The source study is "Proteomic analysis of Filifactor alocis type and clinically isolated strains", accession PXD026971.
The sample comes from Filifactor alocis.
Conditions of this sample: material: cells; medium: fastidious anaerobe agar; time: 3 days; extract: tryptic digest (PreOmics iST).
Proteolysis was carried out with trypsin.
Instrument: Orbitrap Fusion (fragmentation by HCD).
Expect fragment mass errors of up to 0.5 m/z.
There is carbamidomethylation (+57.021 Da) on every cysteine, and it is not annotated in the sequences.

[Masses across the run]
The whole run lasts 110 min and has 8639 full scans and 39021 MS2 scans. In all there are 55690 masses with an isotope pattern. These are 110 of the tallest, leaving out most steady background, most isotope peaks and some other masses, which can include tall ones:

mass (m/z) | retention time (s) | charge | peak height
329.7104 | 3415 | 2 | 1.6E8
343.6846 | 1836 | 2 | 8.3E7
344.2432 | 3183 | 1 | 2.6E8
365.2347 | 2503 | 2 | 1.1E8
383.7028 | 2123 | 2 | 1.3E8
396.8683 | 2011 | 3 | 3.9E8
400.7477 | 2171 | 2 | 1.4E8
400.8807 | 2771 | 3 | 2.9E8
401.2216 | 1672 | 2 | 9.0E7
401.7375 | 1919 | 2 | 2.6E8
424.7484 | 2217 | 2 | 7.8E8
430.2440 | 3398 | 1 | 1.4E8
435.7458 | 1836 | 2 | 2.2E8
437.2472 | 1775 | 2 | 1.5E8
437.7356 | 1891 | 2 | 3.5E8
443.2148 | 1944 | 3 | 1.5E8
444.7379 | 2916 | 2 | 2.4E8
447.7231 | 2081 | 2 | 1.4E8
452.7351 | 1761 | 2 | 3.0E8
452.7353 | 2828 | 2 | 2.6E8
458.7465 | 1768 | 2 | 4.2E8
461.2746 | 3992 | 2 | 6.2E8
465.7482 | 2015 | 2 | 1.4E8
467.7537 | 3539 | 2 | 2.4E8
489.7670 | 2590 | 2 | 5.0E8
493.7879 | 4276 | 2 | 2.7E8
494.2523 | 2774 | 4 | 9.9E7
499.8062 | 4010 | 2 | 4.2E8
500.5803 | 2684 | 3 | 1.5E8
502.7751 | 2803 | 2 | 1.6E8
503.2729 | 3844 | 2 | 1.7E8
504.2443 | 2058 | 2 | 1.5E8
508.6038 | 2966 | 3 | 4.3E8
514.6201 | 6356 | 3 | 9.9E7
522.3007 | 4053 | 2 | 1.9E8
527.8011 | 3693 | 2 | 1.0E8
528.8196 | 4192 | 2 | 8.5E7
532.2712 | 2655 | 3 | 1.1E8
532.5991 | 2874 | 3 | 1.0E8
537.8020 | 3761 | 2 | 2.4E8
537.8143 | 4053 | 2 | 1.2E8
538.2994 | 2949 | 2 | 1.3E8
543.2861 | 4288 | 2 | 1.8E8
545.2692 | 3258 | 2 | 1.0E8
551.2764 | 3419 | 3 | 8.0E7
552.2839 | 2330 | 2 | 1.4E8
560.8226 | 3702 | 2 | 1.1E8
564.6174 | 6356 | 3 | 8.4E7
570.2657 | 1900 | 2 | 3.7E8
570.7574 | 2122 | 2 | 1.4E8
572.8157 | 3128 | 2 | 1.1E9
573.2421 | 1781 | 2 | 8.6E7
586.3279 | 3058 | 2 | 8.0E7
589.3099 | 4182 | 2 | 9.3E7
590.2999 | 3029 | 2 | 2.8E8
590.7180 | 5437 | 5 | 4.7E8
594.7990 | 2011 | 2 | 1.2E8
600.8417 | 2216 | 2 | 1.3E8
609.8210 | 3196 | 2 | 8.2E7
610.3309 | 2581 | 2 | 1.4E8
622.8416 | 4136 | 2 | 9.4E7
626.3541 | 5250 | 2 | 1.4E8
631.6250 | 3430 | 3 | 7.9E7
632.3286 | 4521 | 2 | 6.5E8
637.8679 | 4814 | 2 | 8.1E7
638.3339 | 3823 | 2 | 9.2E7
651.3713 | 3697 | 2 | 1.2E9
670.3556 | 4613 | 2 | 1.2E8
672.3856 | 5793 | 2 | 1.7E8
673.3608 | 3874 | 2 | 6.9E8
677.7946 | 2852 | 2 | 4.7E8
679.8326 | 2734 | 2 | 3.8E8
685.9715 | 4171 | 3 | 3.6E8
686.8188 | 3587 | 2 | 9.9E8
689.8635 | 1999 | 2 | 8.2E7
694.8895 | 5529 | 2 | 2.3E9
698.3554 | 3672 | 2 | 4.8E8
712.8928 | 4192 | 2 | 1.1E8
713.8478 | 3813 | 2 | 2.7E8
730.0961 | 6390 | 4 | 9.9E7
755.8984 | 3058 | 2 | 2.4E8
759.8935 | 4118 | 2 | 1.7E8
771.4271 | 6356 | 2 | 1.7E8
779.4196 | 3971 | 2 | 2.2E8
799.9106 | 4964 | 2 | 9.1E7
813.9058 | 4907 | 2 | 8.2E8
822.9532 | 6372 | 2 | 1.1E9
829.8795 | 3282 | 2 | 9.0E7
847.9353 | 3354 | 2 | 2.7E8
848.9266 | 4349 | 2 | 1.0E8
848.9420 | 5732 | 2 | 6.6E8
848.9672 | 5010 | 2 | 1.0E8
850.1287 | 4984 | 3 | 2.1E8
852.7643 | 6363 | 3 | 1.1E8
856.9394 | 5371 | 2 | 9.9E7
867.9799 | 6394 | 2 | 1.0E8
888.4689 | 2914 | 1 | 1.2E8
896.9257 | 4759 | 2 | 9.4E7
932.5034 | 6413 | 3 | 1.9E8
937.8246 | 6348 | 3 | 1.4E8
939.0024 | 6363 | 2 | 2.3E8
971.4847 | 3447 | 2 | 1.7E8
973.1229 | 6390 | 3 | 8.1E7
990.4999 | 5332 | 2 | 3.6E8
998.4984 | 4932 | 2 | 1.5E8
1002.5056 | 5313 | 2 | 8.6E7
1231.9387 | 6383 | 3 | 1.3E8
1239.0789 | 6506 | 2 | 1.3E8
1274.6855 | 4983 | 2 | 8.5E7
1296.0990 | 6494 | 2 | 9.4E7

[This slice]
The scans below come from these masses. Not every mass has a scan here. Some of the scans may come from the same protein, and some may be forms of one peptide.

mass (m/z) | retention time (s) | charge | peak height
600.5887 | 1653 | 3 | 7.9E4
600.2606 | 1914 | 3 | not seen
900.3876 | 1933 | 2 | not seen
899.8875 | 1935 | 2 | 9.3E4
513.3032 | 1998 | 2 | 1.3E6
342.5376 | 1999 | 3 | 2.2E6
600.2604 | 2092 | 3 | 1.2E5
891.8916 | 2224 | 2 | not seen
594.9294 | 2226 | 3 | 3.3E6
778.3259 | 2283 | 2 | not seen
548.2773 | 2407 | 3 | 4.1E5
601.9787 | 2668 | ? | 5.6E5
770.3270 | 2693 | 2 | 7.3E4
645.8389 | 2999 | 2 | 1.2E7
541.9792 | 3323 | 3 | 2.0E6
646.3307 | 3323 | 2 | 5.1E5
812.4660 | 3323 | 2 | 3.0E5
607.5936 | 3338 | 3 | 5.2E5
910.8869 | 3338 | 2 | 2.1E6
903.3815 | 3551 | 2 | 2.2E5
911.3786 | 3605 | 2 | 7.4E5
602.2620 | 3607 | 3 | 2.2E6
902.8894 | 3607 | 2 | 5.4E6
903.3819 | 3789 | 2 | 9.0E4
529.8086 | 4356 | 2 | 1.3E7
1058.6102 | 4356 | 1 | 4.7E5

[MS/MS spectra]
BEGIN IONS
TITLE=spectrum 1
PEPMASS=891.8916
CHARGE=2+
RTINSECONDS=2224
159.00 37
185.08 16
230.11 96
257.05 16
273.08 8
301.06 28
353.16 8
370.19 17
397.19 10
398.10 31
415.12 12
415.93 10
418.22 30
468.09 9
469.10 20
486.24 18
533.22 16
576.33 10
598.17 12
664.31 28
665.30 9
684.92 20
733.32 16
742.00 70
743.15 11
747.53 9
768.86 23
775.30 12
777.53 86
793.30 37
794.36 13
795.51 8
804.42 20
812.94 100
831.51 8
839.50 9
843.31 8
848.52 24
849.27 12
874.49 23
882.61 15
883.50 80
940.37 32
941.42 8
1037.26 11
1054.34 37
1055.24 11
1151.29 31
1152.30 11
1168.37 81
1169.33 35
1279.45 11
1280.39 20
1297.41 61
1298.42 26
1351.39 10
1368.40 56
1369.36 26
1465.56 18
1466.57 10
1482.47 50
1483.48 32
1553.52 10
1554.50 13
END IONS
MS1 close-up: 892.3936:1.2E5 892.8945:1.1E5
Peak assignments: 418.22: y3 | 533.22: y4 | 664.31: y5 | 793.30: y6 | 940.37: y7 | 1054.34: y8 | 1168.37: y9 | 1297.41: y10 | 1368.40: y11 | 684.92: y11++ | 1482.47: y12 | 742.00: y12++ | 1553.52: y13 | 777.53: y13++ | 812.94: y14++ | 848.52: y15++ | 159.00: b2 | 230.11: b3 | 301.06: b4 | 415.12: b5 | 486.24: b6 | 843.31: b9 | 775.30: y6-H2O | 1037.26: y8-NH3 | 1279.45: y10-H2O | 1280.39: y10-NH3 | 1351.39: y11-NH3 | 1465.56: y12-NH3 | 839.50: y15-H2O++ | 397.19: b5-H2O | 398.10: b5-NH3 | 468.09: b6-H2O | 469.10: b6-NH3 | 598.17: b7-NH3 | 273.08: a4 | 882.61: prec-H2O++ | 665.30: y5 iso1 | 794.36: y6 iso1 | 941.42: y7 iso1 | 1055.24: y8 iso1 | 1169.33: y9 iso1 | 1298.42: y10 iso1 | 1369.36: y11 iso1 | 1466.57: y12-NH3 iso1 | 1483.48: y12 iso1
Candidate: SAAANAENNFEMDRDK
ID confidence: 99%
Runners-up: none
From: Large ribosomal subunit protein uL22 (rplV, D6GQ67)

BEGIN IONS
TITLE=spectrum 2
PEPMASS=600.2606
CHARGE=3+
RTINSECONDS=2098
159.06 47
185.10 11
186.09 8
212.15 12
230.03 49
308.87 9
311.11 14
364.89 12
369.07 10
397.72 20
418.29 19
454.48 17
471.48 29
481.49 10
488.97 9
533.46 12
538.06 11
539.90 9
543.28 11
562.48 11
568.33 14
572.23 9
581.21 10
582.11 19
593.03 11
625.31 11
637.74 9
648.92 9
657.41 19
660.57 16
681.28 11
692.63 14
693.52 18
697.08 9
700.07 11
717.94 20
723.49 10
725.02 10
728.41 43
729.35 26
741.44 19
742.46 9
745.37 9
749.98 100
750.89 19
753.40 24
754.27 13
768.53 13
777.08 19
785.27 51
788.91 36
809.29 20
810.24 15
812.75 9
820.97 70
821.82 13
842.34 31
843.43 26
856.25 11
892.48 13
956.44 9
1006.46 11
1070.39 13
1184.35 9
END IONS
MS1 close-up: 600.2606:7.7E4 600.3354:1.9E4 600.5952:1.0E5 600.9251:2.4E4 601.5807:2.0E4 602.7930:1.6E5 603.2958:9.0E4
Against scan 1, the neutral mass is about 15.99 Da heavier. Recurring here: scan 1's b2, b3, y3 and y4. Shifted by that mass, divided by the ion's charge: that scan's y6 to 809.29, y7 to 956.44, y8 to 1070.39, y9 to 1184.35, y12++ to 749.98.
Peak assignments: 418.29: y3 | 533.46: y4 | 809.29: y6 | 956.44: y7 | 1070.39: y8 | 1184.35: y9 | 593.03: y9++ | 657.41: y10++ | 749.98: y12++ | 785.27: y13++ | 820.97: y14++ | 856.25: y15++ | 159.06: b2 | 230.03: b3 | 212.15: b3-H2O
Candidate: SAAANAENNFEM[Oxidation]DRDK
ID confidence: 99%
Runners-up: none
From: Large ribosomal subunit protein uL22 (rplV, D6GQ67)

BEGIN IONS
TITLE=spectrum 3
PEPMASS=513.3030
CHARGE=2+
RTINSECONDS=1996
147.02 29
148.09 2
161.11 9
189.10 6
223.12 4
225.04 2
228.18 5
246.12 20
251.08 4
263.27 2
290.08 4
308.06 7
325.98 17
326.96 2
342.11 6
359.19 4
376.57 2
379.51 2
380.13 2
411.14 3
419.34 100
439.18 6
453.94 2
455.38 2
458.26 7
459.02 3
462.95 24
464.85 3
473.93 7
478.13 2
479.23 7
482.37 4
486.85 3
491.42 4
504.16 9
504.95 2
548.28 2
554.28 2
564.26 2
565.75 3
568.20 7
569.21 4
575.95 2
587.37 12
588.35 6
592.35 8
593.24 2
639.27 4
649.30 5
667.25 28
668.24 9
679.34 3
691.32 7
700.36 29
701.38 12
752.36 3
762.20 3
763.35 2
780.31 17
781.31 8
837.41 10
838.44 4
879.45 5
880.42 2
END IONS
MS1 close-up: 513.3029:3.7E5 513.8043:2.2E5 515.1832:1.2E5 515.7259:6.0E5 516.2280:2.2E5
Peak assignments: 147.02: y1 | 246.12: y2 | 359.19: y3 | 458.26: y4 | 587.37: y5 | 700.36: y6 | 837.41: y7 | 419.34: y7++ | 462.95: y8++ | 189.10: b2 | 325.98: b3 | 439.18: b4 | 568.20: b5 | 667.25: b6 | 780.31: b7 | 879.45: b8 | 228.18: y2-H2O | 308.06: b3-H2O | 649.30: b6-H2O | 161.11: a2 | 411.14: a4 | 639.27: a6 | 752.36: a7 | 504.16: prec-H2O++ | 588.35: y5 iso1 | 668.24: b6 iso1 | 701.38: y6 iso1 | 781.31: b7 iso1 | 838.44: y7 iso1 | 880.42: b8 iso1
Candidate: TSHIEVIVK
ID confidence: 99%
Runners-up: none
From: Large ribosomal subunit protein uL22 (rplV, D6GQ67)

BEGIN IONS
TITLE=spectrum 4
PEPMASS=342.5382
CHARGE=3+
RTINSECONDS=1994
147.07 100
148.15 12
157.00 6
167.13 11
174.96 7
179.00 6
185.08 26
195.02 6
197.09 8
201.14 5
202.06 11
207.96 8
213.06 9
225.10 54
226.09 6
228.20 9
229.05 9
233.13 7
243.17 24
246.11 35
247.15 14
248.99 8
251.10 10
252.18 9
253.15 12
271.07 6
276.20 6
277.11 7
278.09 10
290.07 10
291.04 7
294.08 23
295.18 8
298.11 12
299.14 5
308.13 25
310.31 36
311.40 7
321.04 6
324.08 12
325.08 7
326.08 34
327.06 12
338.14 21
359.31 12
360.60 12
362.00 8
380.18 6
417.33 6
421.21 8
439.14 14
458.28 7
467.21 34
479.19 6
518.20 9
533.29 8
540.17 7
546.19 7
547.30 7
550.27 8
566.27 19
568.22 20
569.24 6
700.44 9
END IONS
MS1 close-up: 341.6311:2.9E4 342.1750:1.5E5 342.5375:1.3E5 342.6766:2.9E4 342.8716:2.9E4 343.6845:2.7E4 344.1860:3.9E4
The same neutral mass as scan 3, at another charge and at about the same time. Recurring here: that scan's b3, b4, b5, y1, y2, y3, y4 and y6.
Peak assignments: 147.07: y1 | 246.11: y2 | 359.31: y3 | 458.28: y4 | 294.08: y5++ | 700.44: y6 | 326.08: b3 | 439.14: b4 | 568.22: b5 | 308.13: b3-H2O | 421.21: b4-H2O | 298.11: a3 | 569.24: b5 iso1
Candidate: TSHIEVIVK
ID confidence: 99%
Runners-up: none
From: Large ribosomal subunit protein uL22 (rplV, D6GQ67)

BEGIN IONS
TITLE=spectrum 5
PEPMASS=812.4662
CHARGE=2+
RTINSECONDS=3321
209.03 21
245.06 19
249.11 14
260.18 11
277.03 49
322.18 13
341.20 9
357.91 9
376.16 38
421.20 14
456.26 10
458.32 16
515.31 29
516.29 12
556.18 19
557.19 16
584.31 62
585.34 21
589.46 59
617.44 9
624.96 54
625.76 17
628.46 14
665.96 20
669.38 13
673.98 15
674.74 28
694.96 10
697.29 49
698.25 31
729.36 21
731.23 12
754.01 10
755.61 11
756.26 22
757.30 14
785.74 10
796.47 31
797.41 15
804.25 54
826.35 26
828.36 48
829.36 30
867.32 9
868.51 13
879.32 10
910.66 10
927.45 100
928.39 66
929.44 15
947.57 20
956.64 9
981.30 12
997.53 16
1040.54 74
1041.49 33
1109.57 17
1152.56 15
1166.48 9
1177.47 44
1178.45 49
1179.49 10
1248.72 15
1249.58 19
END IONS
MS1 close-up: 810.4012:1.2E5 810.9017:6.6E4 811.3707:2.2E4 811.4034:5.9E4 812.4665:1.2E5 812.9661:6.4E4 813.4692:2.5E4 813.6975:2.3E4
Peak assignments: 260.18: y2 | 458.32: y4 | 515.31: y5 | 828.36: y8 | 927.45: y9 | 1040.54: y10 | 1177.47: y11 | 589.46: y11++ | 1248.72: y12 | 624.96: y12++ | 277.03: b2 | 376.16: b3 | 584.31: b5 | 697.29: b6 | 796.47: b7 | 867.32: b8 | 981.30: b9 | 1109.57: b10 | 1166.48: b11 | 249.11: a2 | 556.18: a5 | 669.38: a6 | 804.25: prec-NH3++ | 516.29: y5 iso1 | 585.34: b5 iso1 | 797.41: b7 iso1 | 829.36: y8 iso1 | 928.39: y9 iso1 | 1041.49: y10 iso1
Candidate: LYVAHIVANQGPTLK
ID confidence: 99%
Runners-up: none
From: Large ribosomal subunit protein uL22 (rplV, D6GQ67)

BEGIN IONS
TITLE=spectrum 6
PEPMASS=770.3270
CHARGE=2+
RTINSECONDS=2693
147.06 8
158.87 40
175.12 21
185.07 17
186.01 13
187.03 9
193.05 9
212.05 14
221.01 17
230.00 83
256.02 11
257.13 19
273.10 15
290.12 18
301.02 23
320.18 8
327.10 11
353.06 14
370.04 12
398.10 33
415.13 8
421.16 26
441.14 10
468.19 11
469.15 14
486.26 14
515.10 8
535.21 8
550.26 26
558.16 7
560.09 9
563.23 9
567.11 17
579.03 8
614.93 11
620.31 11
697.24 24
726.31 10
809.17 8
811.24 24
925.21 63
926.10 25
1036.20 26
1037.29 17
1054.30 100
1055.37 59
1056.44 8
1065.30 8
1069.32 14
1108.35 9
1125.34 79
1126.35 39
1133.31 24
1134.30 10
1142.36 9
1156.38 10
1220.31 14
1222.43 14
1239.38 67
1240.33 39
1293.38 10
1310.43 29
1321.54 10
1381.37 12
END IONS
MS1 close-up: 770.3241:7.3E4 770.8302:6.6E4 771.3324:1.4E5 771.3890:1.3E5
Compared with scan 1, this peptide measures about 243.13 Da lighter. Recurring here: scan 1's b2, b3, b4, b5 and b6. Shifted by that mass: scan 1's y3 to 175.12 (y1 here), y4 to 290.12 (y2 here), y5 to 421.16 (y3 here), y6 to 550.26 (y4 here), y7 to 697.24 (y5 here).
Peak assignments: 175.12: y1 | 290.12: y2 | 421.16: y3 | 550.26: y4 | 697.24: y5 | 811.24: y6 | 925.21: y7 | 1054.30: y8 | 1125.34: y9 | 563.23: y9++ | 1239.38: y10 | 620.31: y10++ | 1310.43: y11 | 1381.37: y12 | 158.87: b2 | 230.00: b3 | 301.02: b4 | 415.13: b5 | 486.26: b6 | 1108.35: y9-NH3 | 1293.38: y11-NH3 | 212.05: b3-H2O | 398.10: b5-NH3 | 468.19: b6-H2O | 469.15: b6-NH3 | 273.10: a4 or y2-NH3 | 1222.43: a12 or y10-NH3 | 926.10: y7 iso1 | 1055.37: y8 iso1 | 1126.35: y9 iso1 | 1240.33: y10 iso1
Candidate: SAAANAENNFEMDR
ID confidence: 99%
Runners-up: none
From: Large ribosomal subunit protein uL22 (rplV, D6GQ67)

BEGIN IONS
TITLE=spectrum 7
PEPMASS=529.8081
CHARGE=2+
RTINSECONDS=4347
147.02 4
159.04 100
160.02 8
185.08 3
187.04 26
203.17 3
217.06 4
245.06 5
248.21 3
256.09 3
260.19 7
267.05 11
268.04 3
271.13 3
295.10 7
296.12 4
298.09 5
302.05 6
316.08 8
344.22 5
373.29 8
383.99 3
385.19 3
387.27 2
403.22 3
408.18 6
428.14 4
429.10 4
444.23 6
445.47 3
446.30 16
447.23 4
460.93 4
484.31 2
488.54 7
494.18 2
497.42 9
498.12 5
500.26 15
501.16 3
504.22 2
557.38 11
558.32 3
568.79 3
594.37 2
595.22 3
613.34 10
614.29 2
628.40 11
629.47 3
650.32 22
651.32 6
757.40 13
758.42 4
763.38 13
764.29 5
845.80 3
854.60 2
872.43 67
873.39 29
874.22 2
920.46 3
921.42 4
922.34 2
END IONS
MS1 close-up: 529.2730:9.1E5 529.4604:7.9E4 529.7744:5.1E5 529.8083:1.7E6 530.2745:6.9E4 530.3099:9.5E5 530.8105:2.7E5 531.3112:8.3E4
Peak assignments: 147.02: y1 | 260.19: y2 | 373.29: y3 | 444.23: y4 | 557.38: y5 | 628.40: y6 | 757.40: y7 | 872.43: y8 | 187.04: b2 | 302.05: b3 | 159.04: a2 | 403.22: a4 | 558.32: y5 iso1 | 629.47: y6 iso1 | 758.42: y7 iso1 | 873.39: y8 iso1
Candidate: SVDEALAILK
ID confidence: 99%
Runners-up: none
From: Large ribosomal subunit protein uL22 (rplV, D6GQ67)

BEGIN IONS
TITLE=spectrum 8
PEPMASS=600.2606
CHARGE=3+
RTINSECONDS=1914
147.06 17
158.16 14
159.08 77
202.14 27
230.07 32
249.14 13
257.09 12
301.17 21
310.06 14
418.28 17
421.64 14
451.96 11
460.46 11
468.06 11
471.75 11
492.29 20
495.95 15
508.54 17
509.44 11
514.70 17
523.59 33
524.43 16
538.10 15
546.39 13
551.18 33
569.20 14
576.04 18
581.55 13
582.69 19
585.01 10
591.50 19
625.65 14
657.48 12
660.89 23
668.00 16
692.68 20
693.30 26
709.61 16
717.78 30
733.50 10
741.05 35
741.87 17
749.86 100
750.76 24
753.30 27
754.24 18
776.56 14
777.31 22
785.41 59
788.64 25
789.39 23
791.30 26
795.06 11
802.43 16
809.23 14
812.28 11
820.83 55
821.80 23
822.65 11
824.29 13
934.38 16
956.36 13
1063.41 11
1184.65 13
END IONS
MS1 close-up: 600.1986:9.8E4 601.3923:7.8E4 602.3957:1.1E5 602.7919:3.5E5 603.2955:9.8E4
Same precursor as scan 2, but 3 min earlier. Recurring here: scan 2's y3, y6, y7, y9, y10++, y12++, y13++ and y14++.
Peak assignments: 147.06: y1 | 418.28: y3 | 809.23: y6 | 956.36: y7 | 1184.65: y9 | 657.48: y10++ | 692.68: y11++ | 749.86: y12++ | 785.41: y13++ | 820.83: y14++ | 159.08: b2 | 230.07: b3 | 301.17: b4 | 495.95: b10++ | 791.30: y6-H2O | 741.05: y12-H2O++ | 551.18: b11-H2O++ | 202.14: a3
Candidate: SAAANAENNFEM[Oxidation]DRDK
ID confidence: 99%
Runners-up: none
From: Large ribosomal subunit protein uL22 (rplV, D6GQ67)

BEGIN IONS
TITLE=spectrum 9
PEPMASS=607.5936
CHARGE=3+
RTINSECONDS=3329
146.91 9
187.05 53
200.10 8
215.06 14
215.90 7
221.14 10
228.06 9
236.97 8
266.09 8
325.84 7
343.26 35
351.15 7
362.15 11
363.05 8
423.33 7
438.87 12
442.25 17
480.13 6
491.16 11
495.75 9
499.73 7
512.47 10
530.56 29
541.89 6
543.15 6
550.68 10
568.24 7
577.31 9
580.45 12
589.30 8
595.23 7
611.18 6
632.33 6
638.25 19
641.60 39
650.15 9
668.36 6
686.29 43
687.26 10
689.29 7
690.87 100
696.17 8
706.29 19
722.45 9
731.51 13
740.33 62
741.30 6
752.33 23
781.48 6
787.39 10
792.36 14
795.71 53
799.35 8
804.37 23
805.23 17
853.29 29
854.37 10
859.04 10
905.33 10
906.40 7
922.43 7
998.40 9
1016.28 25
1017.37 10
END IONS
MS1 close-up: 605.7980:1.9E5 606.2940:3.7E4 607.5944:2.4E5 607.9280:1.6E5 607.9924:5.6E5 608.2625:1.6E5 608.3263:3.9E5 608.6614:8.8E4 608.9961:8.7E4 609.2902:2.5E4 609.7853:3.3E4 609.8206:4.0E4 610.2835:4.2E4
Peak assignments: 146.91: y1 | 362.15: y3 | 491.16: y4 | 638.25: y5 | 752.33: y6 | 853.29: y7 | 1016.28: y8 | 706.29: b6 | 787.39: b13++ | 998.40: y8-H2O | 499.73: y8-H2O++ | 854.37: y7 iso1 | 1017.37: y8 iso1
Candidate: M[Oxidation]ENGEEVYTNFENTK
ID confidence: 99%
Runners-up: none
From: R-phenyllactate dehydratase, medium subunit (fldB, D6GTN5)

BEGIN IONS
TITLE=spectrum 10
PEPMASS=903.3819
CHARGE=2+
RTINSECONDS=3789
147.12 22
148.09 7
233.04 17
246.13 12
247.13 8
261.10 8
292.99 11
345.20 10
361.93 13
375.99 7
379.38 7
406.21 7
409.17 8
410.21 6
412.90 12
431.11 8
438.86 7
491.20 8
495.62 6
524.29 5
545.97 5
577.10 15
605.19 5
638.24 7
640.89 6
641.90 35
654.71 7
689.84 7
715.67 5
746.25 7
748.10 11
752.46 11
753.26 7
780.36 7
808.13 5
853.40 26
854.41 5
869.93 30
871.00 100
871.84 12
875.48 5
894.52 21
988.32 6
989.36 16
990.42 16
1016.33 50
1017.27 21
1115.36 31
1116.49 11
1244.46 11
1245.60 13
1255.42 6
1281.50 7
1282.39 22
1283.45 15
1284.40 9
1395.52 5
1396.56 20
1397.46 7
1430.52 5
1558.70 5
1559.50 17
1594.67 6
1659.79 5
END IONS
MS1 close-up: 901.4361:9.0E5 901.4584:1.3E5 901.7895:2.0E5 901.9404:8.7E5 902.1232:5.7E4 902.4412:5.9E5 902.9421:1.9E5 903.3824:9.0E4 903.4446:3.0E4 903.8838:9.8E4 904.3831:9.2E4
Compared with scan 9, the neutral mass is about 15.01 Da lighter. Shared peaks include scan 9's y1, y3, y4, y5, y6, y7 and y8.
Peak assignments: 147.12: y1 | 361.93: y3 | 491.20: y4 | 638.24: y5 | 752.46: y6 | 853.40: y7 | 1016.33: y8 | 1115.36: y9 | 1244.46: y10 | 1430.52: y12 | 715.67: y12++ | 261.10: b2 | 375.99: b3 | 1558.70: b13 | 1659.79: b14 | 345.20: y3-NH3 | 233.04: a2 | 894.52: prec-H2O++ | 753.26: y6 iso1 | 854.41: y7 iso1 | 1017.27: y8 iso1 | 1116.49: y9 iso1
Candidate: MEN[Deamidated]GEEVYTNFENTK
ID confidence: 98%
Runners-up: none
From: R-phenyllactate dehydratase, medium subunit (fldB, D6GTN5)

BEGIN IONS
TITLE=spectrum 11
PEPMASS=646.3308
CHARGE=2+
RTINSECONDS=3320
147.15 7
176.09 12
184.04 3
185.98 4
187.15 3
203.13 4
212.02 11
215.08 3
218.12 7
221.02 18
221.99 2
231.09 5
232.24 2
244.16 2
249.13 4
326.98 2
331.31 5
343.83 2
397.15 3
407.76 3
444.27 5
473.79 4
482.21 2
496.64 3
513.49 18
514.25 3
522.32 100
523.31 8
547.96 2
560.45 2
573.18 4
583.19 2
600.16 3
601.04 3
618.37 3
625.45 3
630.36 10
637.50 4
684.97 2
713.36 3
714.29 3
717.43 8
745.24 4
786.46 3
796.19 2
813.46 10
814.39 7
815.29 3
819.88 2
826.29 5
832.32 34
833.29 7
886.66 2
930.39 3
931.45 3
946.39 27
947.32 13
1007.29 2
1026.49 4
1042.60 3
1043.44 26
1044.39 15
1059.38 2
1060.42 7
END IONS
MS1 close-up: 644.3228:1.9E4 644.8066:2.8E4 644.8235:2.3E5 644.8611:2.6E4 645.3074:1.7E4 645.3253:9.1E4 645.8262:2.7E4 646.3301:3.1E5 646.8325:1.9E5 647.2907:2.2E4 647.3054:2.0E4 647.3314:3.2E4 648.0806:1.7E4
Peak assignments: 147.15: y1 | 218.12: y2 | 331.31: y3 | 444.27: y4 | 630.36: y6 | 717.43: y7 | 832.32: y8 | 946.39: y9 | 1043.44: y10 | 522.32: y10++ | 249.13: b2 | 1026.49: y10-NH3 | 513.49: y10-H2O++ | 231.09: b2-H2O | 221.02: a2 | 833.29: y8 iso1 | 947.32: y9 iso1 | 1044.39: y10 iso1
Candidate: FTPNN[Deamidated]SADIIAK
ID confidence: 75%
Runners-up: FTPN[Deamidated]NSADIIAK (20%)
The site of the modification is ambiguous.
From: Large ribosomal subunit protein uL22 (rplV, D6GQ67)

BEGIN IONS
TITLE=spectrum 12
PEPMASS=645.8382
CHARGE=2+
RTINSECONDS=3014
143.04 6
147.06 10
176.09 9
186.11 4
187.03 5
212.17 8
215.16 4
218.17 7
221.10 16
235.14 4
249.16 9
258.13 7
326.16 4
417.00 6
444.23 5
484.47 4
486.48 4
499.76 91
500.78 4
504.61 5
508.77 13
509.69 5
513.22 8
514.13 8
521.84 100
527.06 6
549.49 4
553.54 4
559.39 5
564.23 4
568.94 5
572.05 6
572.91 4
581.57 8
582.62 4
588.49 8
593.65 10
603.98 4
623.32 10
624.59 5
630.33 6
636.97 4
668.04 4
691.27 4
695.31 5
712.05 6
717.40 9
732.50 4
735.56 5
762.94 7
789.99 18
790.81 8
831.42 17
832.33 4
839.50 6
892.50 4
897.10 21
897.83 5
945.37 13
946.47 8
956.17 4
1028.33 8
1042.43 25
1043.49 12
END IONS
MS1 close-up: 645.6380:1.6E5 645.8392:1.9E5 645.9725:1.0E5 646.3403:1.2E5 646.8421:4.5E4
Peak assignments: 147.06: y1 | 218.17: y2 | 444.23: y4 | 559.39: y5 | 630.33: y6 | 717.40: y7 | 831.42: y8 | 945.37: y9 | 1042.43: y10 | 521.84: y10++ | 249.16: b2 | 221.10: a2 | 832.33: y8 iso1 | 946.47: y9 iso1 | 1043.49: y10 iso1
Candidate: FTPNNSADIIAK
ID confidence: 99%
Runners-up: none
From: Large ribosomal subunit protein uL22 (rplV, D6GQ67)

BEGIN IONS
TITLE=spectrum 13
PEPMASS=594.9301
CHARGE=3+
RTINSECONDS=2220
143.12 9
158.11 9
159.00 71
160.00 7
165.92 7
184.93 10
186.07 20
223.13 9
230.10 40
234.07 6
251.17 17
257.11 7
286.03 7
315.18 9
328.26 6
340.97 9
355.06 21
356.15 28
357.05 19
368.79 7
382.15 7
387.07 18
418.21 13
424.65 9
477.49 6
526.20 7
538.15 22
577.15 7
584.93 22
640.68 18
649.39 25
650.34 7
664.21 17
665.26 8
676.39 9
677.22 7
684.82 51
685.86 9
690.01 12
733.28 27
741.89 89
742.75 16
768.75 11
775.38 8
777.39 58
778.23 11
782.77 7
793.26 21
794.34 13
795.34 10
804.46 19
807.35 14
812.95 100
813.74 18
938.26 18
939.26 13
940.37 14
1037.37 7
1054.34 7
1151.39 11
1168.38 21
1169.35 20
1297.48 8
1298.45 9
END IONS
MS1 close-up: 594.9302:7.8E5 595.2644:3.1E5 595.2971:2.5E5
Same neutral mass as scan 1, in a different charge state and at about the same time. Shared peaks include scan 1's y7, y8, y9, y10, y11++, y12++, y13++ and y14++.
Peak assignments: 418.21: y3 | 664.21: y5 | 793.26: y6 | 940.37: y7 | 1054.34: y8 | 1168.38: y9 | 584.93: y9++ | 1297.48: y10 | 649.39: y10++ | 684.82: y11++ | 741.89: y12++ | 777.39: y13++ | 812.95: y14++ | 159.00: b2 | 230.10: b3 | 1037.37: y8-NH3 | 1151.39: y9-NH3 | 356.15: b8-H2O++ | 665.26: y5 iso1 | 794.34: y6 iso1 | 1169.35: y9 iso1
Candidate: SAAANAENNFEMDRDK
ID confidence: 99%
Runners-up: none
From: Large ribosomal subunit protein uL22 (rplV, D6GQ67)

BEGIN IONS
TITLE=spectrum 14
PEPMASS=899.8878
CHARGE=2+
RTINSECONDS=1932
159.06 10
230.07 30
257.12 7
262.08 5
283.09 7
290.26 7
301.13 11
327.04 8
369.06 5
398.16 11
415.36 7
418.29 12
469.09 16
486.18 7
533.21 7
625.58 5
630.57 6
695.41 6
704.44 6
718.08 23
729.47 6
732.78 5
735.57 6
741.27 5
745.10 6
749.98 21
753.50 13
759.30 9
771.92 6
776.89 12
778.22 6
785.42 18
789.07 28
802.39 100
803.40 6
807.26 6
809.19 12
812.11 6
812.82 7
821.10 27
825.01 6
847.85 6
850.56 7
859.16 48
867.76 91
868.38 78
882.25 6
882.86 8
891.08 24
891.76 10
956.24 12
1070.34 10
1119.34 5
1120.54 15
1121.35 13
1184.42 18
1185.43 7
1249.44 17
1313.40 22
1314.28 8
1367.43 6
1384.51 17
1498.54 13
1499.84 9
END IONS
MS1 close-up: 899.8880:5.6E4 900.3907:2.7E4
The same neutral mass as scan 2, in a different charge state, but 3 min earlier. Recurring here: that scan's y4, y6, y7, y8, y9, y12++, y13++ and y14++.
Peak assignments: 262.08: y2 | 418.29: y3 | 533.21: y4 | 809.19: y6 | 956.24: y7 | 1070.34: y8 | 1184.42: y9 | 1313.40: y10 | 1384.51: y11 | 1498.54: y12 | 749.98: y12++ | 785.42: y13++ | 821.10: y14++ | 159.06: b2 | 230.07: b3 | 301.13: b4 | 415.36: b5 | 486.18: b6 | 729.47: b8 | 1119.34: b11 | 1367.43: y11-NH3 | 283.09: b4-H2O | 398.16: b5-NH3 | 469.09: b6-NH3 | 1249.44: b12-NH3 | 891.08: prec-H2O++ | 891.76: prec-NH3++ | 1185.43: y9 iso1 | 1314.28: y10 iso1
Candidate: SAAANAENNFEM[Oxidation]DRDK
ID confidence: 99%
Runners-up: none
From: Large ribosomal subunit protein uL22 (rplV, D6GQ67)

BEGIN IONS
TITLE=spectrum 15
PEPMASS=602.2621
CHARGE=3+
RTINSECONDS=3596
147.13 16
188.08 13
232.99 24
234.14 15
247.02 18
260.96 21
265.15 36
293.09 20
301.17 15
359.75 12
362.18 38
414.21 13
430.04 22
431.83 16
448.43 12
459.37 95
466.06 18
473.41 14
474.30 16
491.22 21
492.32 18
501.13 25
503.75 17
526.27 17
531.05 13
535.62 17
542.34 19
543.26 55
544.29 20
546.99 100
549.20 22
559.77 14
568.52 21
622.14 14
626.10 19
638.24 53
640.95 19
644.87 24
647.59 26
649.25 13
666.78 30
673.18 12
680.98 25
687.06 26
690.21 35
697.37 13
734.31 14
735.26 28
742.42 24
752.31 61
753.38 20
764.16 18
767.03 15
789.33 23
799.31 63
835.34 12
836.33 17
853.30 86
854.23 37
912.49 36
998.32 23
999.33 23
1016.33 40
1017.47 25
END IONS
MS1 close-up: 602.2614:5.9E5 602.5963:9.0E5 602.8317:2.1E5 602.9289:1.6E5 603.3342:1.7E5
Compared with scan 10, this peptide measures about 0.98 Da lighter. The peaks in common include scan 10's b2, y1, y3, y4, y5, y6, y7 and y8.
Peak assignments: 147.13: y1 | 362.18: y3 | 491.22: y4 | 638.24: y5 | 752.31: y6 | 853.30: y7 | 1016.33: y8 | 260.96: b2 | 690.21: b6 | 789.33: b7 | 734.31: y6-H2O | 735.26: y6-NH3 | 836.33: y7-NH3 | 673.18: b6-NH3 | 232.99: a2 | 753.38: y6 iso1 | 854.23: y7 iso1 | 1017.47: y8 iso1
Candidate: MENGEEVYTNFENTK
ID confidence: 99%
Runners-up: none
From: R-phenyllactate dehydratase, medium subunit (fldB, D6GTN5)

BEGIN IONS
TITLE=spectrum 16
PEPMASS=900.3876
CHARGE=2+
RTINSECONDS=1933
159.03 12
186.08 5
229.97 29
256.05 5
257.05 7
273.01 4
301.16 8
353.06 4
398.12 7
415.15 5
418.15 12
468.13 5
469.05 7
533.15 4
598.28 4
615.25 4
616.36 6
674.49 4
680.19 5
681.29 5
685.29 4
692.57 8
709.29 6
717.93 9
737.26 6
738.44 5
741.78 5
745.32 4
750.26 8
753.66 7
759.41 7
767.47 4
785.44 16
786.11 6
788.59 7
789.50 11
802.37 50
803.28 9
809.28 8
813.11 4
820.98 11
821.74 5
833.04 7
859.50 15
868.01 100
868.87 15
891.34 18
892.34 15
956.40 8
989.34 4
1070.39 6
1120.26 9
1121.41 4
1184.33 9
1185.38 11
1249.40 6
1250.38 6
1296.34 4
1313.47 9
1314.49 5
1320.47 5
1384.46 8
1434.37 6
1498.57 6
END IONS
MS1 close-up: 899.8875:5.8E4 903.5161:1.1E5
Peak assignments: 418.15: y3 | 533.15: y4 | 680.19: y5 | 809.28: y6 | 956.40: y7 | 1070.39: y8 | 1184.33: y9 | 1313.47: y10 | 1384.46: y11 | 1498.57: y12 | 785.44: y13++ | 820.98: y14++ | 159.03: b2 | 229.97: b3 | 301.16: b4 | 415.15: b5 | 615.25: b7 | 398.12: b5-NH3 | 468.13: b6-H2O | 469.05: b6-NH3 | 598.28: b7-NH3 | 1249.40: b12-NH3 | 273.01: a4 | 1314.49: y10 iso1
Candidate: SAAANAENNFEM[Oxidation]DRDK as its M+1 isotope
ID confidence: 99%
Runners-up: none
From: Large ribosomal subunit protein uL22 (rplV, D6GQ67)

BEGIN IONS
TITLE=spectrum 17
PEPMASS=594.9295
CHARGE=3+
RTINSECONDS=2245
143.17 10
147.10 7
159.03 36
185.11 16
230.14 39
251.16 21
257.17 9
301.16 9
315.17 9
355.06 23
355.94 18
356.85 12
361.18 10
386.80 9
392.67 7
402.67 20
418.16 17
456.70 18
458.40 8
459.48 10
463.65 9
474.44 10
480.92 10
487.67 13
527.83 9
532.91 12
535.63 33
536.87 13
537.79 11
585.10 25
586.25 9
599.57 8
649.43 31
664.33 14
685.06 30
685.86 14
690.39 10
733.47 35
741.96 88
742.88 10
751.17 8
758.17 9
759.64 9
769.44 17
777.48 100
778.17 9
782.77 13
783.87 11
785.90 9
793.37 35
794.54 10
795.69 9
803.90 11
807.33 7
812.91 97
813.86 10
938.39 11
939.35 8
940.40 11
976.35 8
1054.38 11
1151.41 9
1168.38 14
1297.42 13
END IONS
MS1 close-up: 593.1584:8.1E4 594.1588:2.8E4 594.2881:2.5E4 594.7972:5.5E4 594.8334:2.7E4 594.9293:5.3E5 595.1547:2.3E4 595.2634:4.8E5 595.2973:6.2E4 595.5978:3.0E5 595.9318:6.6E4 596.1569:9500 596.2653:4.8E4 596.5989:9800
Same precursor as scan 13 and at about the same time. Recurring here: scan 13's y9, y9++, y10, y10++, y11++, y12++, y13++ and y14++.
Peak assignments: 147.10: y1 | 418.16: y3 | 664.33: y5 | 793.37: y6 | 940.40: y7 | 1054.38: y8 | 527.83: y8++ | 1168.38: y9 | 585.10: y9++ | 1297.42: y10 | 649.43: y10++ | 685.06: y11++ | 741.96: y12++ | 777.48: y13++ | 812.91: y14++ | 159.03: b2 | 230.14: b3 | 301.16: b4 | 803.90: y14-H2O++ | 794.54: y6 iso1
Candidate: SAAANAENNFEMDRDK
ID confidence: 99%
Runners-up: none
From: Large ribosomal subunit protein uL22 (rplV, D6GQ67)

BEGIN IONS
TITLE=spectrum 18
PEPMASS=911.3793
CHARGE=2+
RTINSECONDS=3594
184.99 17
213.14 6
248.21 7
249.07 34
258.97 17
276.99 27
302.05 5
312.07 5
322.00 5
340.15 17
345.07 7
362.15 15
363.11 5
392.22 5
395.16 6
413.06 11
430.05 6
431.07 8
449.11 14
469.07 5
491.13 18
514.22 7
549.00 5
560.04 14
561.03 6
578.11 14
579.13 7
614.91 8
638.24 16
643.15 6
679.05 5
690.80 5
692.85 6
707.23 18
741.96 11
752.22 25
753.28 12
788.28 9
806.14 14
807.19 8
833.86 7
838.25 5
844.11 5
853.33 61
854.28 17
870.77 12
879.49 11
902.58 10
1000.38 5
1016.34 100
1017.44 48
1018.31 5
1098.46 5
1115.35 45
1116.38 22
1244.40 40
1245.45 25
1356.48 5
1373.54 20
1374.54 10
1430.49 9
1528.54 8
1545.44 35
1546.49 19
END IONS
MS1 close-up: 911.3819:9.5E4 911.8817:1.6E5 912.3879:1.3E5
Compared with scan 9, this peptide measures about 0.99 Da heavier. The peaks in common include scan 9's y3, y4, y5, y6, y7 and y8.
Peak assignments: 248.21: y2 | 362.15: y3 | 491.13: y4 | 638.24: y5 | 752.22: y6 | 853.33: y7 | 1016.34: y8 | 1115.35: y9 | 1244.40: y10 | 1373.54: y11 | 1430.49: y12 | 1545.44: y13 | 276.99: b2 | 392.22: b3 | 449.11: b4 | 578.11: b5 | 806.14: b7 | 345.07: y3-NH3 | 1098.46: y9-NH3 | 1356.48: y11-NH3 | 1528.54: y13-NH3 | 258.97: b2-H2O | 431.07: b4-H2O | 560.04: b5-H2O | 788.28: b7-H2O | 249.07: a2 | 679.05: a6 | 902.58: prec-H2O++ | 363.11: y3 iso1 | 579.13: b5 iso1 | 753.28: y6 iso1 | 807.19: b7 iso1 | 854.28: y7 iso1 | 1017.44: y8 iso1 | 1116.38: y9 iso1 | 1245.45: y10 iso1 | 1374.54: y11 iso1 | 1546.49: y13 iso1
Candidate: M[Oxidation]EN[Deamidated]GEEVYTNFENTK
ID confidence: 99%
Runners-up: none
From: R-phenyllactate dehydratase, medium subunit (fldB, D6GTN5)

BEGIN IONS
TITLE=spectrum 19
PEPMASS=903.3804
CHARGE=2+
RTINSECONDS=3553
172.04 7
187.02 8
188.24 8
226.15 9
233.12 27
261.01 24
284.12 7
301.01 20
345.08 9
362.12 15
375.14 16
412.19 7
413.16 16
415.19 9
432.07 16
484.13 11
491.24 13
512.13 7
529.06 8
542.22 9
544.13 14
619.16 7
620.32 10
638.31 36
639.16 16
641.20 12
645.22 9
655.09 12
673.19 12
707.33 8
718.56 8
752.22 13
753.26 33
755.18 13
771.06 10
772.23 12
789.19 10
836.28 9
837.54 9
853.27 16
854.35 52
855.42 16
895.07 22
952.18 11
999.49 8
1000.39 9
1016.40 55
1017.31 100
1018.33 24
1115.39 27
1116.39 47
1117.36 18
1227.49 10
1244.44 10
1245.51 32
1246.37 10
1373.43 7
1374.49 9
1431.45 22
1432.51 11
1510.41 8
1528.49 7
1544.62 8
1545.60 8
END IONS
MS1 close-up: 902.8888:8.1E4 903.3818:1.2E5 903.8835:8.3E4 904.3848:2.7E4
The same precursor as scan 10, but 4 min earlier. A modification may sit on another residue here, which would move the fragments between the two sites. Recurring here: scan 10's b2, y3, y4 and y5.
Peak assignments: 362.12: y3 | 491.24: y4 | 638.31: y5 | 753.26: y6 | 854.35: y7 | 1017.31: y8 | 1116.39: y9 | 1245.51: y10 | 1374.49: y11 | 1431.45: y12 | 261.01: b2 | 375.14: b3 | 432.07: b4 | 789.19: b7 | 952.18: b8 | 345.08: y3-NH3 | 620.32: y5-H2O | 836.28: y7-H2O | 1000.39: y8-NH3 | 1227.49: y10-H2O | 1528.49: y13-NH3 | 415.19: b4-NH3 | 544.13: b5-NH3 | 673.19: b6-NH3 | 772.23: b7-NH3 | 233.12: a2 | 639.16: y5 iso1 | 855.42: y7 iso1 | 1018.33: y8 iso1 | 1117.36: y9 iso1 | 1246.37: y10 iso1 | 1432.51: y12 iso1
Candidate: MENGEEVYTN[Deamidated]FENTK
ID confidence: 98%
Runners-up: none
From: R-phenyllactate dehydratase, medium subunit (fldB, D6GTN5)

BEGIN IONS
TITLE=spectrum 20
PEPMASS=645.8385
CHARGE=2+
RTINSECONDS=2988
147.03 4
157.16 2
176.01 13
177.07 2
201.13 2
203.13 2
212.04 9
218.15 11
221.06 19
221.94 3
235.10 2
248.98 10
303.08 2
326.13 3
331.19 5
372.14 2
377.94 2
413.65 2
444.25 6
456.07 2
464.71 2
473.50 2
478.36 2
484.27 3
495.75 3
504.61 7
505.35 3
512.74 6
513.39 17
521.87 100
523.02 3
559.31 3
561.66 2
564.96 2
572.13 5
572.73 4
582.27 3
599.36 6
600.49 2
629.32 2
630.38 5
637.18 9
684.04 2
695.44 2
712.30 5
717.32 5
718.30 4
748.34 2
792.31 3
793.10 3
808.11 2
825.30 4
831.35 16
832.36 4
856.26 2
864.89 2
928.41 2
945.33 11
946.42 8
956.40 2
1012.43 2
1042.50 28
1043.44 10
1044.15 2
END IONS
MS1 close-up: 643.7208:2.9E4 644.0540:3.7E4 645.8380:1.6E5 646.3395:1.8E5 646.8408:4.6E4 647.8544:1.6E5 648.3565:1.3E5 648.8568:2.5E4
Same precursor as scan 12 and at about the same time. Shared peaks include that scan's y4, y5, y6, y7, y8, y9, y10 and y10++.
Peak assignments: 147.03: y1 | 218.15: y2 | 331.19: y3 | 444.25: y4 | 559.31: y5 | 630.38: y6 | 717.32: y7 | 831.35: y8 | 945.33: y9 | 1042.50: y10 | 521.87: y10++ | 248.98: b2 | 201.13: y2-NH3 | 928.41: y9-NH3 | 221.06: a2 | 832.36: y8 iso1 | 946.42: y9 iso1 | 1043.44: y10 iso1
Candidate: FTPNNSADIIAK
ID confidence: 99%
Runners-up: none
From: Large ribosomal subunit protein uL22 (rplV, D6GQ67)

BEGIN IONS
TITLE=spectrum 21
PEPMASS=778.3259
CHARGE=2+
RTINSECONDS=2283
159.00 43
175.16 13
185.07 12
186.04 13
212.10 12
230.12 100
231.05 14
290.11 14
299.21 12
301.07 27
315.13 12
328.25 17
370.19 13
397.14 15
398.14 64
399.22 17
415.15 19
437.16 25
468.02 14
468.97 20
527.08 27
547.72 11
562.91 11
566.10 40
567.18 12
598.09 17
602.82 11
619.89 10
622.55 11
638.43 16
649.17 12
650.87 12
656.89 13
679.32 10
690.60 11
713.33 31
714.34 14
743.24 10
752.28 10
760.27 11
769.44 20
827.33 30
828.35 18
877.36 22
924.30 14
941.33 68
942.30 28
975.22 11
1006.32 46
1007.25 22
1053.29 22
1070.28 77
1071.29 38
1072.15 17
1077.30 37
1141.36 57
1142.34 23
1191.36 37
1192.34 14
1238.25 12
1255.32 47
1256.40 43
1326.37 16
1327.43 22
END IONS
Relative to scan 6, the neutral mass is about 16.00 Da heavier. Recurring here: that scan's b2, b3, b4, b5, y1 and y2. Moved by the same mass: scan 6's y3 to 437.16, y4 to 566.10, y5 to 713.33, y6 to 827.33, y7 to 941.33.
Peak assignments: 175.16: y1 | 290.11: y2 | 437.16: y3 | 566.10: y4 | 713.33: y5 | 827.33: y6 | 941.33: y7 | 1070.28: y8 | 1141.36: y9 | 1255.32: y10 | 1326.37: y11 | 159.00: b2 | 230.12: b3 | 301.07: b4 | 415.15: b5 | 924.30: y7-NH3 | 1053.29: y8-NH3 | 212.10: b3-H2O | 397.14: b5-H2O | 398.14: b5-NH3 | 468.02: b6-H2O | 468.97: b6-NH3 | 598.09: b7-NH3 | 769.44: prec-H2O++ | 399.22: b5-NH3 iso1 | 567.18: y4 iso1 | 714.34: y5 iso1 | 828.35: y6 iso1 | 942.30: y7 iso1 | 1071.29: y8 iso1 | 1142.34: y9 iso1 | 1256.40: y10 iso1
Candidate: SAAANAENNFEM[Oxidation]DR
ID confidence: 99%
Runners-up: none
From: Large ribosomal subunit protein uL22 (rplV, D6GQ67)

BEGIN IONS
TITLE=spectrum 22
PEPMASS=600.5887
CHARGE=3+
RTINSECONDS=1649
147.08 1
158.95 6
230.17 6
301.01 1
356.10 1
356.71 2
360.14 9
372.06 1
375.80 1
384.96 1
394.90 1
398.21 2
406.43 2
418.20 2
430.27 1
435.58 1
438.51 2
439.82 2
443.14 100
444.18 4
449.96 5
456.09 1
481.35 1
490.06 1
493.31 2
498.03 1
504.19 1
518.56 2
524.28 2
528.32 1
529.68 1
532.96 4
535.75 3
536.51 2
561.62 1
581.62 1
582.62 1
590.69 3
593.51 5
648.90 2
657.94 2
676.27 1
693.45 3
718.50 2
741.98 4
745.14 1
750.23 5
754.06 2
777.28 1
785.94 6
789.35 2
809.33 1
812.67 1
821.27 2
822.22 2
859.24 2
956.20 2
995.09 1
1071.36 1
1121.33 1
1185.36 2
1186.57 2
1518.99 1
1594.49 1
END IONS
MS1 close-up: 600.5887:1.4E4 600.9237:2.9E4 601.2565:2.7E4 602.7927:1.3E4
Relative to scan 14, this peptide measures about 0.98 Da heavier. The peaks in common include that scan's b2, b3, y3, y4, y12++ and y14++.
Peak assignments: 418.20: y3 | 532.96: y4 | 535.75: y8++ | 1185.36: y9 | 593.51: y9++ | 693.45: y11++ | 750.23: y12++ | 785.94: y13++ | 524.28: y13+++ | 821.27: y14++ | 158.95: b2 | 230.17: b3 | 398.21: b5-NH3 | 356.71: b8-H2O++
Candidate: SAAANAEN[Deamidated]NFEM[Oxidation]DRDK
ID confidence: 50%
Runners-up: SAAANAENN[Deamidated]FEM[Oxidation]DRDK (45%)
The site of the modification is ambiguous.
From: Large ribosomal subunit protein uL22 (rplV, D6GQ67)

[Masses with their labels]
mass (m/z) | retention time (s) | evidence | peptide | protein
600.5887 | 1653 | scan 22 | SAAANAEN[Deamidated]NFEM[Oxidation]DRDK (site uncertain) | rplV
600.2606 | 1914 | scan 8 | SAAANAENNFEM[Oxidation]DRDK | rplV
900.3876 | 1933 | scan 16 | SAAANAENNFEM[Oxidation]DRDK as its M+1 isotope | rplV
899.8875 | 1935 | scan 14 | SAAANAENNFEM[Oxidation]DRDK | rplV
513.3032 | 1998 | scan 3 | TSHIEVIVK | rplV
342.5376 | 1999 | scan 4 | TSHIEVIVK | rplV
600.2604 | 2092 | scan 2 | SAAANAENNFEM[Oxidation]DRDK | rplV
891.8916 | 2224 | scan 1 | SAAANAENNFEMDRDK | rplV
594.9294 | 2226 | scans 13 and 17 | SAAANAENNFEMDRDK | rplV
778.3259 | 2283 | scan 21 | SAAANAENNFEM[Oxidation]DR | rplV
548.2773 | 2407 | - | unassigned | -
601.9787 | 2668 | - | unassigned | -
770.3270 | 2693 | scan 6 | SAAANAENNFEMDR | rplV
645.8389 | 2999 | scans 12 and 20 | FTPNNSADIIAK | rplV
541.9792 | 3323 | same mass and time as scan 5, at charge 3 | LYVAHIVANQGPTLK | rplV
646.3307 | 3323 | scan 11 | FTPNN[Deamidated]SADIIAK (site uncertain) | rplV
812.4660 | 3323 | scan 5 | LYVAHIVANQGPTLK | rplV
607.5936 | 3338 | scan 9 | M[Oxidation]ENGEEVYTNFENTK | fldB
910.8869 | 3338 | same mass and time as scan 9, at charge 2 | M[Oxidation]ENGEEVYTNFENTK | fldB
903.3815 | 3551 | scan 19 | MENGEEVYTN[Deamidated]FENTK | fldB
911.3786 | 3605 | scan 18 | M[Oxidation]EN[Deamidated]GEEVYTNFENTK | fldB
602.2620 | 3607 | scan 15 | MENGEEVYTNFENTK | fldB
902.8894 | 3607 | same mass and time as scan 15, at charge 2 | MENGEEVYTNFENTK | fldB
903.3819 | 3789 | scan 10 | MEN[Deamidated]GEEVYTNFENTK | fldB
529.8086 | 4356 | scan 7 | SVDEALAILK | rplV
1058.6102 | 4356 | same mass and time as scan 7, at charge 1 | SVDEALAILK | rplV

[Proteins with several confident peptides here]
- Scans 1, 2, 3, 4, 5, 6, 7, 8, 11, 12, 13, 14, 16, 17, 20, 21 and 22: 6 peptides of Large ribosomal subunit protein uL22 (rplV, D6GQ67). These scans cover residues 32-53, 57-87 and 104-112 of its 114 residues.